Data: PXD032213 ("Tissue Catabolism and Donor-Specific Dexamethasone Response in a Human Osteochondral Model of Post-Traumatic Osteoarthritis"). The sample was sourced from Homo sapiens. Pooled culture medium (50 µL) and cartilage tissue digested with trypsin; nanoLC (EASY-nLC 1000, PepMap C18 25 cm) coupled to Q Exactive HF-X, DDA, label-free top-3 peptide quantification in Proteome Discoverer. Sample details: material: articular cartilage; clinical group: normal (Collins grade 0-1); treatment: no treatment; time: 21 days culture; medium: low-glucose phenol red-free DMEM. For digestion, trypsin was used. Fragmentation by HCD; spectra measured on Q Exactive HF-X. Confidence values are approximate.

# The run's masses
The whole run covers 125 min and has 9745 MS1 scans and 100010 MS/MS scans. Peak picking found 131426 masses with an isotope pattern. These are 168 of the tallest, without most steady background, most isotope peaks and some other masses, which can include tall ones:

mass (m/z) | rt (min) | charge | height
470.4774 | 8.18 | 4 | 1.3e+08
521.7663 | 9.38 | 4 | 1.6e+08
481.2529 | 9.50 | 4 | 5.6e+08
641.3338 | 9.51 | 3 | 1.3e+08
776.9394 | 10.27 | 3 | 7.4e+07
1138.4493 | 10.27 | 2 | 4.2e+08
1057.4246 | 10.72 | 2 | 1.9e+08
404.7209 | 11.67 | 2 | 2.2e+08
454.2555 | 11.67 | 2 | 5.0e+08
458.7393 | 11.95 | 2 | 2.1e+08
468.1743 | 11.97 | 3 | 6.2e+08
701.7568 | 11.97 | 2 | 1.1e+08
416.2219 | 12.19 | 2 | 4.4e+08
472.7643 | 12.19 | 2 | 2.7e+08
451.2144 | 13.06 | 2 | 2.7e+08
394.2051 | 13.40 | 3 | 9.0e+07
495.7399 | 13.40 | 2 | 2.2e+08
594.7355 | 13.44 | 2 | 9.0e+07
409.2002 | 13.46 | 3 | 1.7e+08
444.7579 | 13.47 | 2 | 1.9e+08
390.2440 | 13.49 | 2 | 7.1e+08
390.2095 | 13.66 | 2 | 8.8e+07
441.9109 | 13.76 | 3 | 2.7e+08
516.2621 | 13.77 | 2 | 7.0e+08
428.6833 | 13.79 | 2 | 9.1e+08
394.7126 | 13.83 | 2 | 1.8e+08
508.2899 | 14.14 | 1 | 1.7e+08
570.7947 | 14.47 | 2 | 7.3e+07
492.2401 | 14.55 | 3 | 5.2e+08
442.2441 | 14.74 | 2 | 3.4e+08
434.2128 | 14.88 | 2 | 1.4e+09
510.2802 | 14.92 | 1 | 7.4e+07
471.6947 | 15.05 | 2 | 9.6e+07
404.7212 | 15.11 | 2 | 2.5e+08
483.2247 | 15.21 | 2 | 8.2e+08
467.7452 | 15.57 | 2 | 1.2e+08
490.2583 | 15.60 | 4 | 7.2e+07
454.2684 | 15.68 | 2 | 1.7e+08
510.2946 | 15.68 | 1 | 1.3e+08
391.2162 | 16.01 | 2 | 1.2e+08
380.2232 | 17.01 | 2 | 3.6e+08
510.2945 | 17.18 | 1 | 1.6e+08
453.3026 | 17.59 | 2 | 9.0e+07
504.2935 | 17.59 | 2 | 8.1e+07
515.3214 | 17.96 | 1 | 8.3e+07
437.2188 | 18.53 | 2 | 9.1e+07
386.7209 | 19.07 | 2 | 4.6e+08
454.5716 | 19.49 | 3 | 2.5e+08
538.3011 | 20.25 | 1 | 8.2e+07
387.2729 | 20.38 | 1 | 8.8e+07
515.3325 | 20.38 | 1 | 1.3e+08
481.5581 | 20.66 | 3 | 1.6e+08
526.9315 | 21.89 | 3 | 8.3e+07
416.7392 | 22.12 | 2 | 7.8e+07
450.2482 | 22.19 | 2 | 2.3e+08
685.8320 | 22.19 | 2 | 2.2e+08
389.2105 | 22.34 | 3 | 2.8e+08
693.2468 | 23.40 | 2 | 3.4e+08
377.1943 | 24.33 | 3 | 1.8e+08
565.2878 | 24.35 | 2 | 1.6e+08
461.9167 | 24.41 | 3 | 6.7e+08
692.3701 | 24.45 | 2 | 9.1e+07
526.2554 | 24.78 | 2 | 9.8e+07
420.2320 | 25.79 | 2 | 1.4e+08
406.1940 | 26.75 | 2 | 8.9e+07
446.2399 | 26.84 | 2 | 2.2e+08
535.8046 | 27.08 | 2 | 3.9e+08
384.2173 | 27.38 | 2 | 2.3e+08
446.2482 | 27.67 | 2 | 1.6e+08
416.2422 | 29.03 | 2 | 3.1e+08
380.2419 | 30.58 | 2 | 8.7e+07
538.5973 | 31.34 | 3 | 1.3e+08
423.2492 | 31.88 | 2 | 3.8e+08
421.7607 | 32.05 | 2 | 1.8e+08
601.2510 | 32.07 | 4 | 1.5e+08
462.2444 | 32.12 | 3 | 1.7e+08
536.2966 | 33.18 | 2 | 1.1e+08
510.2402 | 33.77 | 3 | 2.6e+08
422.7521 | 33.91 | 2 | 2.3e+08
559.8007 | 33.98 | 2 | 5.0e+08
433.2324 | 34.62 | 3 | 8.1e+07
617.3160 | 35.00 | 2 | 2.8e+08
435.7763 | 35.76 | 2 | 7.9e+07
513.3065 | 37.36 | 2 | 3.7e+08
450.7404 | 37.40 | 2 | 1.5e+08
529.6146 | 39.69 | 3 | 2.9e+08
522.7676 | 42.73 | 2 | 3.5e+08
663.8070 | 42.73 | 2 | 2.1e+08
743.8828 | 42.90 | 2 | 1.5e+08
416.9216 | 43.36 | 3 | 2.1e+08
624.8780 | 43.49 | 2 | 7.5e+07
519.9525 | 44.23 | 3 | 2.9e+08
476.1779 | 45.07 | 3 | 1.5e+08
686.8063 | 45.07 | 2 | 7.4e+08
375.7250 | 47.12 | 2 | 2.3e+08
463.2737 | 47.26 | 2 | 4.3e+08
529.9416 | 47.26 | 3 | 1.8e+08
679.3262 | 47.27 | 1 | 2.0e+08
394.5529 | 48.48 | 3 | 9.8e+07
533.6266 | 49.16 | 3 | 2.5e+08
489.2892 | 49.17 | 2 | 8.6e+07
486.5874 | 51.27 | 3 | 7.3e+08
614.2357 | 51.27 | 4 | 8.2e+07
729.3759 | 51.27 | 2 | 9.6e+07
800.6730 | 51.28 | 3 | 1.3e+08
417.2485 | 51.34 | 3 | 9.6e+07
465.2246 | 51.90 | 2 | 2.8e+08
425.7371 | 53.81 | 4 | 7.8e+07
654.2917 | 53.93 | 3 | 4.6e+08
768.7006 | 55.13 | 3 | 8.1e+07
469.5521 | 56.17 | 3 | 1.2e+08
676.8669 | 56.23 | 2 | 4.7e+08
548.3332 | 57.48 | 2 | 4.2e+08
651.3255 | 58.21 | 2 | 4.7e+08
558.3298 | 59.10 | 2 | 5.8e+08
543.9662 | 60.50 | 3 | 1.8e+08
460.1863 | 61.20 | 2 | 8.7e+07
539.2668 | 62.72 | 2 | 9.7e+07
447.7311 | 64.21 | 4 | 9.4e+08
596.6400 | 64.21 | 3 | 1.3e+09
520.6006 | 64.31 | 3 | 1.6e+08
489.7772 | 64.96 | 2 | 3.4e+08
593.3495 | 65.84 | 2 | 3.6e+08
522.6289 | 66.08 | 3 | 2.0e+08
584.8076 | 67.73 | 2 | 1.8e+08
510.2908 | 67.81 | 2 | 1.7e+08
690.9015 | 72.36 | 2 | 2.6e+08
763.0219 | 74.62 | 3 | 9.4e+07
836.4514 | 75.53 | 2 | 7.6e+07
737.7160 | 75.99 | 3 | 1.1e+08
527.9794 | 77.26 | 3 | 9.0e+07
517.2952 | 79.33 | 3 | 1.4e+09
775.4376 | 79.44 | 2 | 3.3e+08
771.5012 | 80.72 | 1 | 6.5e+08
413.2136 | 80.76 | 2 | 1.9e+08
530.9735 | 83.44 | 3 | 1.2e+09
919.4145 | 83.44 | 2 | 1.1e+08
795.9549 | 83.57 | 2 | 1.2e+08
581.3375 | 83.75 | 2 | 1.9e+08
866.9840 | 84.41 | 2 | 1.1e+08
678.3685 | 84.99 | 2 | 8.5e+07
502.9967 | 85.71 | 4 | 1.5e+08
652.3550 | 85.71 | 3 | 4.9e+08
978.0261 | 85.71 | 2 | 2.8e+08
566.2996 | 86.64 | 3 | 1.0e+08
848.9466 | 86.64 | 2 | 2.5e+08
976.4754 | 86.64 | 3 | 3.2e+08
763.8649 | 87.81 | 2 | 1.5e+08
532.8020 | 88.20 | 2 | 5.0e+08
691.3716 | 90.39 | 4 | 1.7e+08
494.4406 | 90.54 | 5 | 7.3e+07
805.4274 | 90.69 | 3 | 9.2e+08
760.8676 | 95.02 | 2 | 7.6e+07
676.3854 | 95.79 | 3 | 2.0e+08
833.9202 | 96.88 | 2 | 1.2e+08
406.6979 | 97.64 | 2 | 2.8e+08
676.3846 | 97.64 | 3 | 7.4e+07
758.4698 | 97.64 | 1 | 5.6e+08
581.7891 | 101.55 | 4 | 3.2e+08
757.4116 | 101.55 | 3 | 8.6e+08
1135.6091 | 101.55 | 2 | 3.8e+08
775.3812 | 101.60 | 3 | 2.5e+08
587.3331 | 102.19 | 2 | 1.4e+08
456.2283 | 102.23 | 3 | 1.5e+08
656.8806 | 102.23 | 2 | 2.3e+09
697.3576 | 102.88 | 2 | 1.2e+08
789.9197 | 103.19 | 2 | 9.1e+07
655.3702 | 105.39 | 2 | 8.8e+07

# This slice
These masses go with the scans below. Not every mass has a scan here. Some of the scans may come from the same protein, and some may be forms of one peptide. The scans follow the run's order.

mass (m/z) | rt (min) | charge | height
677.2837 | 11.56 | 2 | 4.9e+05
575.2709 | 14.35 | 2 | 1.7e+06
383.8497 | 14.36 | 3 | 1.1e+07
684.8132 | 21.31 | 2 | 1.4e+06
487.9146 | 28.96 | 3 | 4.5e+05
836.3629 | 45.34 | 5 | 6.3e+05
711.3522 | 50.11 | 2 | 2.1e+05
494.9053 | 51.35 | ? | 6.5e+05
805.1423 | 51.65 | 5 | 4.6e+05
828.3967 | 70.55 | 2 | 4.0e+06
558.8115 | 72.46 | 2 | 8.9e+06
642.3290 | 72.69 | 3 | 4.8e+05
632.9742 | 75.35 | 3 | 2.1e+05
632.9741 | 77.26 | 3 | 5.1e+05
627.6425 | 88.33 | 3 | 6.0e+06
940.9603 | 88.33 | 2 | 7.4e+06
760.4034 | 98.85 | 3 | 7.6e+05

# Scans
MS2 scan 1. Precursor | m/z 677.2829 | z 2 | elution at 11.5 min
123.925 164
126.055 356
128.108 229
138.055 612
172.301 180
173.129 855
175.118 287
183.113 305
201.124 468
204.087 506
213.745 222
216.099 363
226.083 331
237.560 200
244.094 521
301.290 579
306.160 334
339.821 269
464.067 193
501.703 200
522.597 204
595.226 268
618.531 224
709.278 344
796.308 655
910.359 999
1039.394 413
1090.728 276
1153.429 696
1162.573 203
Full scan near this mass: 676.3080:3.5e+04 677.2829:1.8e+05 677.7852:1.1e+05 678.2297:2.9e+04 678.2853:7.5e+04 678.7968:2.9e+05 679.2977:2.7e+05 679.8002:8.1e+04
ID: VTNENSNC(cam)EMR
Match confidence: 0.99
Other candidates: none close
Explained peaks: {"a2": 173.129, "y1": 175.118, "b2-H2O": 183.113, "b2": 201.124, "int TN": 216.099, "int NE-H2O": 226.083, "int NE": 244.094, "y2": 306.160, "y4": 595.226, "y5": 709.278, "y6": 796.308, "y7": 910.359, "y8": 1039.394, "y9": 1153.429}

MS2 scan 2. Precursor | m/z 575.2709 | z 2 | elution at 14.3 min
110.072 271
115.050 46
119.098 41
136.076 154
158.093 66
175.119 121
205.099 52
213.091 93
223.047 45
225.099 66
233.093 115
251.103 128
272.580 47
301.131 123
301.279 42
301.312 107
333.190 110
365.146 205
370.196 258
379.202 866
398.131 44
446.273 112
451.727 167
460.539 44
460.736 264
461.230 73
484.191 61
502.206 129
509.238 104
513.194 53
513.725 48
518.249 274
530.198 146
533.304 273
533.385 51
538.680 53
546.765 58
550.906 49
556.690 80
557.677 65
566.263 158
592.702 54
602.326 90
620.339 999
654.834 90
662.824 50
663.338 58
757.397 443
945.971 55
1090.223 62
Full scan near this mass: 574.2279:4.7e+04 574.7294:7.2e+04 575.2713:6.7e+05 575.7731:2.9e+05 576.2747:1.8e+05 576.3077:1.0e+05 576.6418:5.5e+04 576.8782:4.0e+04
ID: GGN(deam)YHSSLGTR
Match confidence: 0.98
Other candidates: none close
Explained peaks: {"H immonium": 110.072, "b2": 115.050, "Y immonium": 136.076, "y1-NH3": 158.093, "y1": 175.119, "int HS": 225.099, "int YH": 301.131, "y3": 333.190, "y7-H2O 2+": 370.196, "y7 2+": 379.202, "y4": 446.273, "y8-H2O 2+": 451.727, "y8 2+": 460.736, "a5": 502.206, "y9-H2O 2+": 509.238, "y9 2+": 518.249, "b5": 530.198, "y5": 533.304, "y10 2+": 546.765, "p-H2O 2+": 566.263, "y6-H2O": 602.326, "y6": 620.339, "y7": 757.397}

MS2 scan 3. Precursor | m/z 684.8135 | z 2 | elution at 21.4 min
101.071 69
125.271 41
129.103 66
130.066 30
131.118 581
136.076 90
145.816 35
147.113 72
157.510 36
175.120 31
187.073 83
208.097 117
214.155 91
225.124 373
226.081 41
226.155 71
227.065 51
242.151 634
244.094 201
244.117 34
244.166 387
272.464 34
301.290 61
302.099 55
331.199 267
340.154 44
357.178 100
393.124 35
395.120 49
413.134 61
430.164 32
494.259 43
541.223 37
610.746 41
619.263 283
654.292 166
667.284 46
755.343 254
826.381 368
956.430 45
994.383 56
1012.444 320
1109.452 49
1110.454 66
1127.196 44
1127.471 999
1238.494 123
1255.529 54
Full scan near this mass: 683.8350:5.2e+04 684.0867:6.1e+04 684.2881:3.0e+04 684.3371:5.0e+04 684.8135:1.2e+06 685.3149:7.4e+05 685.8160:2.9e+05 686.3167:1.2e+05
ID: IQDGEATC(cam)YSPK
Match confidence: 0.99
Other candidates: none close
Explained peaks: {"Q immonium": 101.071, "y1-H2O": 129.103, "Y immonium": 136.076, "y1": 147.113, "int GE": 187.073, "a2": 214.155, "b2-NH3": 225.124, "y2-H2O": 226.155, "b2": 242.151, "int QD": 244.094, "y2": 244.166, "int DGE": 302.099, "y3": 331.199, "b3-NH3": 340.154, "b3": 357.178, "y4": 494.259, "y11-H2O 2+": 619.263, "y5": 654.292, "y6": 755.343, "y7": 826.381, "y9": 1012.444, "y10-H2O": 1109.452, "y10-NH3": 1110.454, "y10": 1127.471, "y11-NH3": 1238.494, "y11": 1255.529}

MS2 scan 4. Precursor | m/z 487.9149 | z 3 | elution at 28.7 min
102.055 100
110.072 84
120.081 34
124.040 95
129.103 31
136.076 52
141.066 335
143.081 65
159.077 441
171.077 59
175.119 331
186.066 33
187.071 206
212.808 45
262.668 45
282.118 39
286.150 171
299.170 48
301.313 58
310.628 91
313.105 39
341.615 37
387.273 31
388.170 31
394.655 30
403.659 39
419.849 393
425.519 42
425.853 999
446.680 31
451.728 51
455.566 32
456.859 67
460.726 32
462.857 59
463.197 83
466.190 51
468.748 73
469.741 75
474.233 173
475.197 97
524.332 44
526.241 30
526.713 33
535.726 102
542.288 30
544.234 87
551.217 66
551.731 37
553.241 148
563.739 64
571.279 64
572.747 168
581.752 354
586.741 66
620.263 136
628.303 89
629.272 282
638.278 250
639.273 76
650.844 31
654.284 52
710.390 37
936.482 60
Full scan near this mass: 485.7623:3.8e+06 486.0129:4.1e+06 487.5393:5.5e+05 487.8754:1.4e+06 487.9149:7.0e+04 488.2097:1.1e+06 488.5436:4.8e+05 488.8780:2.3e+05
ID: PGSHFPEGEHVIR
Match confidence: 0.60
Other candidates: something else - 0.40
Explained peaks: {"E immonium": 102.055, "H immonium": 110.072, "F immonium": 120.081, "y1": 175.119, "y4 2+": 262.668, "y3": 387.273, "y12 3+": 455.566, "y8 2+": 468.748, "y4": 524.332, "b5": 526.241, "y9 2+": 542.288, "y6": 710.390, "y8": 936.482}

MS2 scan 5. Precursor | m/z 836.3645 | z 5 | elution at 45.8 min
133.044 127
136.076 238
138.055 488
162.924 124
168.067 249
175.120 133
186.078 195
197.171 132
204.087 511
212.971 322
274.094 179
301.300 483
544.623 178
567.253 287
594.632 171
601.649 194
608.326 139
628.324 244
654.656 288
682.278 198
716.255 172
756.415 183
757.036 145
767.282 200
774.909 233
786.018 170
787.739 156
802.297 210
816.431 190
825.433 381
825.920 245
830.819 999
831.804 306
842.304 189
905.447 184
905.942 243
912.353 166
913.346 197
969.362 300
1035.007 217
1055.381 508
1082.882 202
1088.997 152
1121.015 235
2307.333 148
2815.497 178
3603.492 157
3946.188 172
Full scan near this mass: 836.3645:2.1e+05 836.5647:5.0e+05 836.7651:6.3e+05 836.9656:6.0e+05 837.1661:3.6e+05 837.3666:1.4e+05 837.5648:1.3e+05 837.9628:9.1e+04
ID: RC(cam)PTLKPPQHGYLTC(cam)TSAGDNYGATC(cam)EYHC(cam)DGGYDR
Match confidence: 0.90
Other candidates: none close
Explained peaks: {"C(cam) immonium": 133.044, "Y immonium": 136.076, "y1": 175.120, "y5": 567.253, "b10 2+": 608.326, "b5": 628.324, "y6": 682.278, "y11 2+": 716.255, "b6": 756.415, "b13 2+": 774.909, "y13 2+": 802.297, "b14-H2O 2+": 816.431, "b14 2+": 825.433, "y7": 842.304, "b15 2+": 905.447, "b15 2+ M+1": 905.942, "y16 2+": 969.362, "b18 2+": 1035.007, "y18 2+": 1055.381}

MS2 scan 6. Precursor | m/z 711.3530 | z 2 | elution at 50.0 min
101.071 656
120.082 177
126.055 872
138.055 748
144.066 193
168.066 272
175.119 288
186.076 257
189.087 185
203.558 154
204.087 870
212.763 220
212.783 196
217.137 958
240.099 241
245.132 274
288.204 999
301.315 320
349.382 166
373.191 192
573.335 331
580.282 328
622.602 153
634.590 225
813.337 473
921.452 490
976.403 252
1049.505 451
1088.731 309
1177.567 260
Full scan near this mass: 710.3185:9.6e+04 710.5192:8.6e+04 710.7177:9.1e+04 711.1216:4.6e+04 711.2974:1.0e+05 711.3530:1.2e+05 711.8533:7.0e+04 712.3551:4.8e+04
ID: MLQQSTC(cam)GLDLR
Match confidence: 0.99
Other candidates: none close
Explained peaks: {"Q immonium": 101.071, "y1": 175.119, "a2": 217.137, "b2": 245.132, "y2": 288.204, "b3": 373.191, "y5": 573.335, "y10-H2O 2+": 580.282, "y8": 921.452, "y9": 1049.505, "y10": 1177.567}

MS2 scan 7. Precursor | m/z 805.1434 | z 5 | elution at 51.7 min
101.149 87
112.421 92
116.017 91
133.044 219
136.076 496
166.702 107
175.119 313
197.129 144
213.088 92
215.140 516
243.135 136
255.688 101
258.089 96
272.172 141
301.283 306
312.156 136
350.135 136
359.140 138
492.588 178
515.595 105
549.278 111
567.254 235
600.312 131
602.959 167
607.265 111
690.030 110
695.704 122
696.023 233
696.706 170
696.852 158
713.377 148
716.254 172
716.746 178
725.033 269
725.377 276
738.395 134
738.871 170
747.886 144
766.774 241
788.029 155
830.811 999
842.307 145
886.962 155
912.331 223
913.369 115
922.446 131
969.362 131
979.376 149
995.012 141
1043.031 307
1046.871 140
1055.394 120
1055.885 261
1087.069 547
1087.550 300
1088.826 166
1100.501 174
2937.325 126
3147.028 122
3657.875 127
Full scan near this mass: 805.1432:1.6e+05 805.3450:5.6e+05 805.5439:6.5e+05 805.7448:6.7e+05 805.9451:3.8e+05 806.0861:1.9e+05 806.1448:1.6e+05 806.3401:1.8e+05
Relative to scan 5, the neutral mass is about 156.11 Da lighter. Shared peaks include that scan's y1, y5, y7, y11 2+, y16 2+ and y18 2+. Shifted by that mass, divided by the ion's charge: that scan's b6 to 600.312 (b5 here), b13 2+ to 696.852 (b12 2+ here).
ID: C(cam)PTLKPPQHGYLTC(cam)TSAGDNYGATC(cam)EYHC(cam)DGGYDR
Match confidence: 0.90
Other candidates: none close
Explained peaks: {"a1": 133.044, "Y immonium": 136.076, "y1": 175.119, "b2": 258.089, "b3": 359.140, "y5": 567.254, "b5": 600.312, "b12 2+": 696.852, "y11 2+": 716.254, "b13-NH3 2+": 738.871, "y12 2+": 766.774, "b21 3+": 788.029, "y14 2+": 830.811, "y7": 842.307, "y15 2+": 912.331, "y16 2+": 969.362, "y8": 979.376, "y18-NH3 2+": 1046.871, "y18 2+": 1055.394}

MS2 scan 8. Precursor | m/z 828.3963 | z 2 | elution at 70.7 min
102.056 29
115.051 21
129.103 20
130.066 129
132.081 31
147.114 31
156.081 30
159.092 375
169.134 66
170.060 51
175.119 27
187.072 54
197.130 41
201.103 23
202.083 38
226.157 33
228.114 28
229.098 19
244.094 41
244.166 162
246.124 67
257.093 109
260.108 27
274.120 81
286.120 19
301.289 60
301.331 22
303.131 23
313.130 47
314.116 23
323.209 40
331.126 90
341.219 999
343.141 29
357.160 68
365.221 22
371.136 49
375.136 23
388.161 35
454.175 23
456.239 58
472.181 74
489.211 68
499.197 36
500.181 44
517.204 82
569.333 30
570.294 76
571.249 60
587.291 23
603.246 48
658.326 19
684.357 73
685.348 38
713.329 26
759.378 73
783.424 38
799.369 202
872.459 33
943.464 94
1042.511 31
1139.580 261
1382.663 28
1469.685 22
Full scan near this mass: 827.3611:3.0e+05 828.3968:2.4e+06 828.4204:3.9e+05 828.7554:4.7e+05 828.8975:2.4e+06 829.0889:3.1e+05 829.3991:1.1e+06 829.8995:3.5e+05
ID: WSGGEPVC(cam)VDIDPPK
Match confidence: 0.99
Other candidates: none close
Explained peaks: {"E immonium": 102.056, "int GG": 115.051, "y1-H2O": 129.103, "y1": 147.114, "W immonium": 159.092, "int PV-CO": 169.134, "int GE": 187.072, "int PV": 197.130, "int SGG": 202.083, "y2-H2O": 226.157, "int GGE": 244.094, "y2": 244.166, "a2": 246.124, "int VC(cam)": 260.108, "b2": 274.120, "b3-H2O": 313.130, "y3-H2O": 323.209, "int SGGE": 331.126, "y3": 341.219, "int PVC(cam)": 357.160, "int C(cam)VD": 375.136, "b4": 388.161, "y4": 456.239, "a5": 489.211, "b5-H2O": 499.197, "b5": 517.204, "y5": 569.333, "y10 2+": 570.294, "y6": 684.357, "b7": 713.329, "y7": 783.424, "y8": 943.464, "y9": 1042.511, "y10": 1139.580, "y13": 1382.663, "y14": 1469.685}
Further peaks fit a co-eluting peptide: C(cam)SGPLGIEGGIISNQQITASSTHR, charge 3, m/z 828.42; its peaks: y1 175.119, y5 587.291, y6 658.326, y7 759.378, y8 872.459

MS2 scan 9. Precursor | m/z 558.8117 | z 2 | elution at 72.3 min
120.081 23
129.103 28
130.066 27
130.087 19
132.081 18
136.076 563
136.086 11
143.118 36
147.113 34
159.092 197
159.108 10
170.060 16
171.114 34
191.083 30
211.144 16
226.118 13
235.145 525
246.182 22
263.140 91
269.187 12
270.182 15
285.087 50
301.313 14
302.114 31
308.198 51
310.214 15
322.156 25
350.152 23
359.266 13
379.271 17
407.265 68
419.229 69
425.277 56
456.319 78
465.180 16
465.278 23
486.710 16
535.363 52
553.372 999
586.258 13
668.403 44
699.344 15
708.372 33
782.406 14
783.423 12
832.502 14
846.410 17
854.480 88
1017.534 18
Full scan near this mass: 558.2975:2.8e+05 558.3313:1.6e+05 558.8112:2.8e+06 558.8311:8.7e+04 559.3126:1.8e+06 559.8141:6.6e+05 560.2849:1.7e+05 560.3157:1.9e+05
ID: VYWDPPLVK
Match confidence: 0.99
Other candidates: none close
Explained peaks: {"y1-H2O": 129.103, "y1-NH3": 130.087, "Y immonium": 136.076, "y1": 147.113, "W immonium": 159.092, "int PL": 211.144, "a2": 235.145, "y2": 246.182, "b2": 263.140, "int WD": 302.114, "int PPL": 308.198, "int PLV": 310.214, "int YW-CO": 322.156, "int YW": 350.152, "y3": 359.266, "int PPLV": 407.265, "y7-NH3 2+": 419.229, "y4": 456.319, "int YWD": 465.180, "y5": 553.372, "y6": 668.403, "y7": 854.480}

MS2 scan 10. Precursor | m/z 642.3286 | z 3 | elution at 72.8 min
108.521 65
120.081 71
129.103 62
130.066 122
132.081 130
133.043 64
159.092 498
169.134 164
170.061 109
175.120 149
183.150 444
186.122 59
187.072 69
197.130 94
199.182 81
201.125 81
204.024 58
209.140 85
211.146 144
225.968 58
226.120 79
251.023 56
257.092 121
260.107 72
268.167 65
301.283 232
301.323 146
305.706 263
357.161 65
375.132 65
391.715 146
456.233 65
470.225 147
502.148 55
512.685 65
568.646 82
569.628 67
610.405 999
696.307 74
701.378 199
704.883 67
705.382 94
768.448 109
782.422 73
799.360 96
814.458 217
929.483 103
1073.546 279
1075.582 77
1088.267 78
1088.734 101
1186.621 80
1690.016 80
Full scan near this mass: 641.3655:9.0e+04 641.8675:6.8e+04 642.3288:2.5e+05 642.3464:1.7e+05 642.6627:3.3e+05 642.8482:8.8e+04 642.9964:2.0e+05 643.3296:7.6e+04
ID: WSGGEPVC(cam)VDIDPPKIR
Match confidence: 0.60
Other candidates: something else - 0.40
Explained peaks: {"C(cam) immonium": 133.043, "W immonium": 159.092, "y1": 175.120, "y5 2+": 305.706, "int PVC(cam)": 357.161, "int C(cam)VD": 375.132, "y5": 610.405, "y12 2+": 704.883, "y12 2+ M+1": 705.382}

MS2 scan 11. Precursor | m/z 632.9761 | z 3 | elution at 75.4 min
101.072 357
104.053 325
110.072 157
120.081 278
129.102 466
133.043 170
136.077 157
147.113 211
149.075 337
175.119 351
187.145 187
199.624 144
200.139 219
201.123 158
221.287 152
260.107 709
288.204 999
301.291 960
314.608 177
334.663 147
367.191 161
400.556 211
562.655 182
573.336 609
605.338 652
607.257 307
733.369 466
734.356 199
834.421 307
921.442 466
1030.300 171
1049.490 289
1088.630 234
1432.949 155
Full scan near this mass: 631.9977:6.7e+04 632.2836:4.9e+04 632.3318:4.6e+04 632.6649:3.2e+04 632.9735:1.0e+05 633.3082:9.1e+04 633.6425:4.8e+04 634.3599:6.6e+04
Relative to scan 6, the neutral mass is about 475.22 Da heavier. Recurring here: that scan's y1, y2, y5, y8 and y9.
ID: MQISM(ox)LQQSTC(cam)GLDLR
Match confidence: 0.98
Other candidates: none close
Explained peaks: {"Q immonium": 101.072, "M immonium": 104.053, "C(cam) immonium": 133.043, "y1": 175.119, "int IS": 201.123, "b2": 260.107, "y2": 288.204, "y6 2+": 367.191, "y5": 573.336, "b5": 607.257, "y6": 733.369, "y7": 834.421, "y8": 921.442, "y9": 1049.490}

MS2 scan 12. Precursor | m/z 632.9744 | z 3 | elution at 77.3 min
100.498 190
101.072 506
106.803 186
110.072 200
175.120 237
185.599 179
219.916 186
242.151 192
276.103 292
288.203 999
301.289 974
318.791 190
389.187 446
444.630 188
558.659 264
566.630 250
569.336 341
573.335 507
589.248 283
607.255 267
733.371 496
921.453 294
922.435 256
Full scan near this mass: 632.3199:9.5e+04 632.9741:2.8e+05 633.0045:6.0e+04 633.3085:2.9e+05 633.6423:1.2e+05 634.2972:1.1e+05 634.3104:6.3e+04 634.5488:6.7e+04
The same precursor as scan 11, but 2 min later. A modification may sit on another residue here, which would move the fragments between the two sites. Recurring here: scan 11's b5, y1, y2, y5, y6 and y8.
ID: M(ox)QISMLQQSTC(cam)GLDLR
Match confidence: 0.99
Other candidates: none close
Explained peaks: {"Q immonium": 101.072, "y1": 175.120, "int QI": 242.151, "b2": 276.103, "y2": 288.203, "b3": 389.187, "y5": 573.335, "b5-H2O": 589.248, "b5": 607.255, "y6": 733.371, "y8": 921.453}

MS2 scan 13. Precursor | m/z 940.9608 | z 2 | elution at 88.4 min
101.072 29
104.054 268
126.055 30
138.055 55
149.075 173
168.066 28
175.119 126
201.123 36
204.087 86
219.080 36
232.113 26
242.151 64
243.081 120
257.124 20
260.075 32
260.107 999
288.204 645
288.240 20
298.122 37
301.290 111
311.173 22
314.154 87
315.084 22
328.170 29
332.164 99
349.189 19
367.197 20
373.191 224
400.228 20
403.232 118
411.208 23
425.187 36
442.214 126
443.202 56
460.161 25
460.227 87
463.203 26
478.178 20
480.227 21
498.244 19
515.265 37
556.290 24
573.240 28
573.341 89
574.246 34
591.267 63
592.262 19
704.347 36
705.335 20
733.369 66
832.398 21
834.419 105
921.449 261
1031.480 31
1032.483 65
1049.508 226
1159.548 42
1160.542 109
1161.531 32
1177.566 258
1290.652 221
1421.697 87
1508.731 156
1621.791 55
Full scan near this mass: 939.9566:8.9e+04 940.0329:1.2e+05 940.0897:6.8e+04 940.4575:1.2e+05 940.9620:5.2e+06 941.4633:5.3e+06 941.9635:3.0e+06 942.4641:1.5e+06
Against scan 12, the neutral mass is about 15.99 Da lighter. The peaks in common include that scan's y1, y2, y5, y6 and y8. Shifted by that mass: scan 12's b2 to 260.107, b3 to 373.191, b5 to 591.267.
ID: MQISMLQQSTC(cam)GLDLR
Match confidence: 0.99
Other candidates: none close
Explained peaks: {"Q immonium": 101.072, "M immonium": 104.054, "y1": 175.119, "int IS": 201.123, "int SM": 219.080, "a2": 232.113, "int QI": 242.151, "b2-NH3": 243.081, "int QQ": 257.124, "b2": 260.107, "y2": 288.204, "int ISM-H2O": 314.154, "int ISM": 332.164, "b3": 373.191, "y3": 403.232, "b4-H2O": 442.214, "b4-NH3": 443.202, "b4": 460.227, "y5": 573.341, "b5": 591.267, "b6": 704.347, "y6": 733.369, "y7": 834.419, "y8": 921.449, "y9-NH3": 1032.483, "y9": 1049.508, "y10-H2O": 1159.548, "y10-NH3": 1160.542, "y10": 1177.566, "y11": 1290.652, "y12": 1421.697, "y13": 1508.731}

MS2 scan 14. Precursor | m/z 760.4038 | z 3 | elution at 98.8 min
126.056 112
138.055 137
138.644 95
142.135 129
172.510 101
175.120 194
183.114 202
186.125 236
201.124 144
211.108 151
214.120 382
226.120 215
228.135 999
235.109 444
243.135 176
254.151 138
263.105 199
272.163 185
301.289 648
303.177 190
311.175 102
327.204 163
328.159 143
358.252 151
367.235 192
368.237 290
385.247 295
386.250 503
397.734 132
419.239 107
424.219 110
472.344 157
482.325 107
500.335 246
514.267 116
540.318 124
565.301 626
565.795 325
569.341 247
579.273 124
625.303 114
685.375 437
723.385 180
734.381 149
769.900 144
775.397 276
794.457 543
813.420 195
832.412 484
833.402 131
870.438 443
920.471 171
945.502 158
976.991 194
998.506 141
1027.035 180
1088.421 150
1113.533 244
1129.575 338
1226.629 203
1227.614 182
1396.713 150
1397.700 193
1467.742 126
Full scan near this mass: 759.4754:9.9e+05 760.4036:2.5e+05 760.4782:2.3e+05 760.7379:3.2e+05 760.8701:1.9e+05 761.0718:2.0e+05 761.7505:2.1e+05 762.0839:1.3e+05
ID: INVNVNSAAGLLDQFYEKQR
Match confidence: 0.99
Other candidates: none close
Explained peaks: {"y1": 175.120, "b2-NH3": 211.108, "b2": 228.135, "y2": 303.177, "b3": 327.204, "int NVN": 328.159, "b4-NH3": 424.219, "b5": 540.318, "y5": 723.385, "y12 2+": 734.381, "y13 2+": 769.900, "y14 2+": 813.420, "y6": 870.438, "y17 2+": 976.991, "y7": 998.506, "y8": 1113.533, "y9": 1226.629, "y11": 1396.713, "y12": 1467.742}
Further peaks fit a co-eluting peptide: DFEPSLGPVC(cam)PFR, charge 2, m/z 760.87; its peaks: b2 263.105, y3 419.239, y4 579.273, y6 775.397, y7 832.412, y8 945.502

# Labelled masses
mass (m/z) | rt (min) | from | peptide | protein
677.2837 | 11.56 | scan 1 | VTNENSNC(cam)EMR | CCN6
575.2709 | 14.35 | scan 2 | GGN(deam)YHSSLGTR | SRPX2
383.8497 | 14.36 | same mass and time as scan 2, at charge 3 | GGN(deam)YHSSLGTR | SRPX2
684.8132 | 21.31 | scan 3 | IQDGEATC(cam)YSPK | SRPX2
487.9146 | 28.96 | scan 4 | PGSHFPEGEHVIR (uncertain) | SRPX2, if the peptide is right
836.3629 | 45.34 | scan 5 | RC(cam)PTLKPPQHGYLTC(cam)TSAGDNYGATC(cam)EYHC(cam)DGGYDR | SRPX2
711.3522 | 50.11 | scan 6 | MLQQSTC(cam)GLDLR | SRPX2
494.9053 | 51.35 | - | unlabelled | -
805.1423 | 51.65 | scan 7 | C(cam)PTLKPPQHGYLTC(cam)TSAGDNYGATC(cam)EYHC(cam)DGGYDR | SRPX2
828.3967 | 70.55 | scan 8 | WSGGEPVC(cam)VDIDPPK | SRPX2
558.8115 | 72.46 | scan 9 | VYWDPPLVK | SRPX2
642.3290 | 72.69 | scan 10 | WSGGEPVC(cam)VDIDPPKIR (uncertain) | SRPX2, if the peptide is right
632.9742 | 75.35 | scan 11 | MQISM(ox)LQQSTC(cam)GLDLR | SRPX2
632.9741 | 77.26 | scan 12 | M(ox)QISMLQQSTC(cam)GLDLR | SRPX2
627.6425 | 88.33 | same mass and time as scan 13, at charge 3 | MQISMLQQSTC(cam)GLDLR | SRPX2
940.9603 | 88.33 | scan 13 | MQISMLQQSTC(cam)GLDLR | SRPX2
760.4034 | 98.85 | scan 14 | INVNVNSAAGLLDQFYEKQR | SRPX2

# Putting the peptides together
- Scans 2, 3, 5, 6, 7, 8, 9, 11, 12, 13 and 14: 9 peptides of Sushi repeat-containing protein SRPX2 (SRPX2, O60687). These scans cover residues 64-86, 169-183, 203-211, 263-298, 324-343 and 359-374 of its 465 residues. Scans 4 and 10 may belong here too.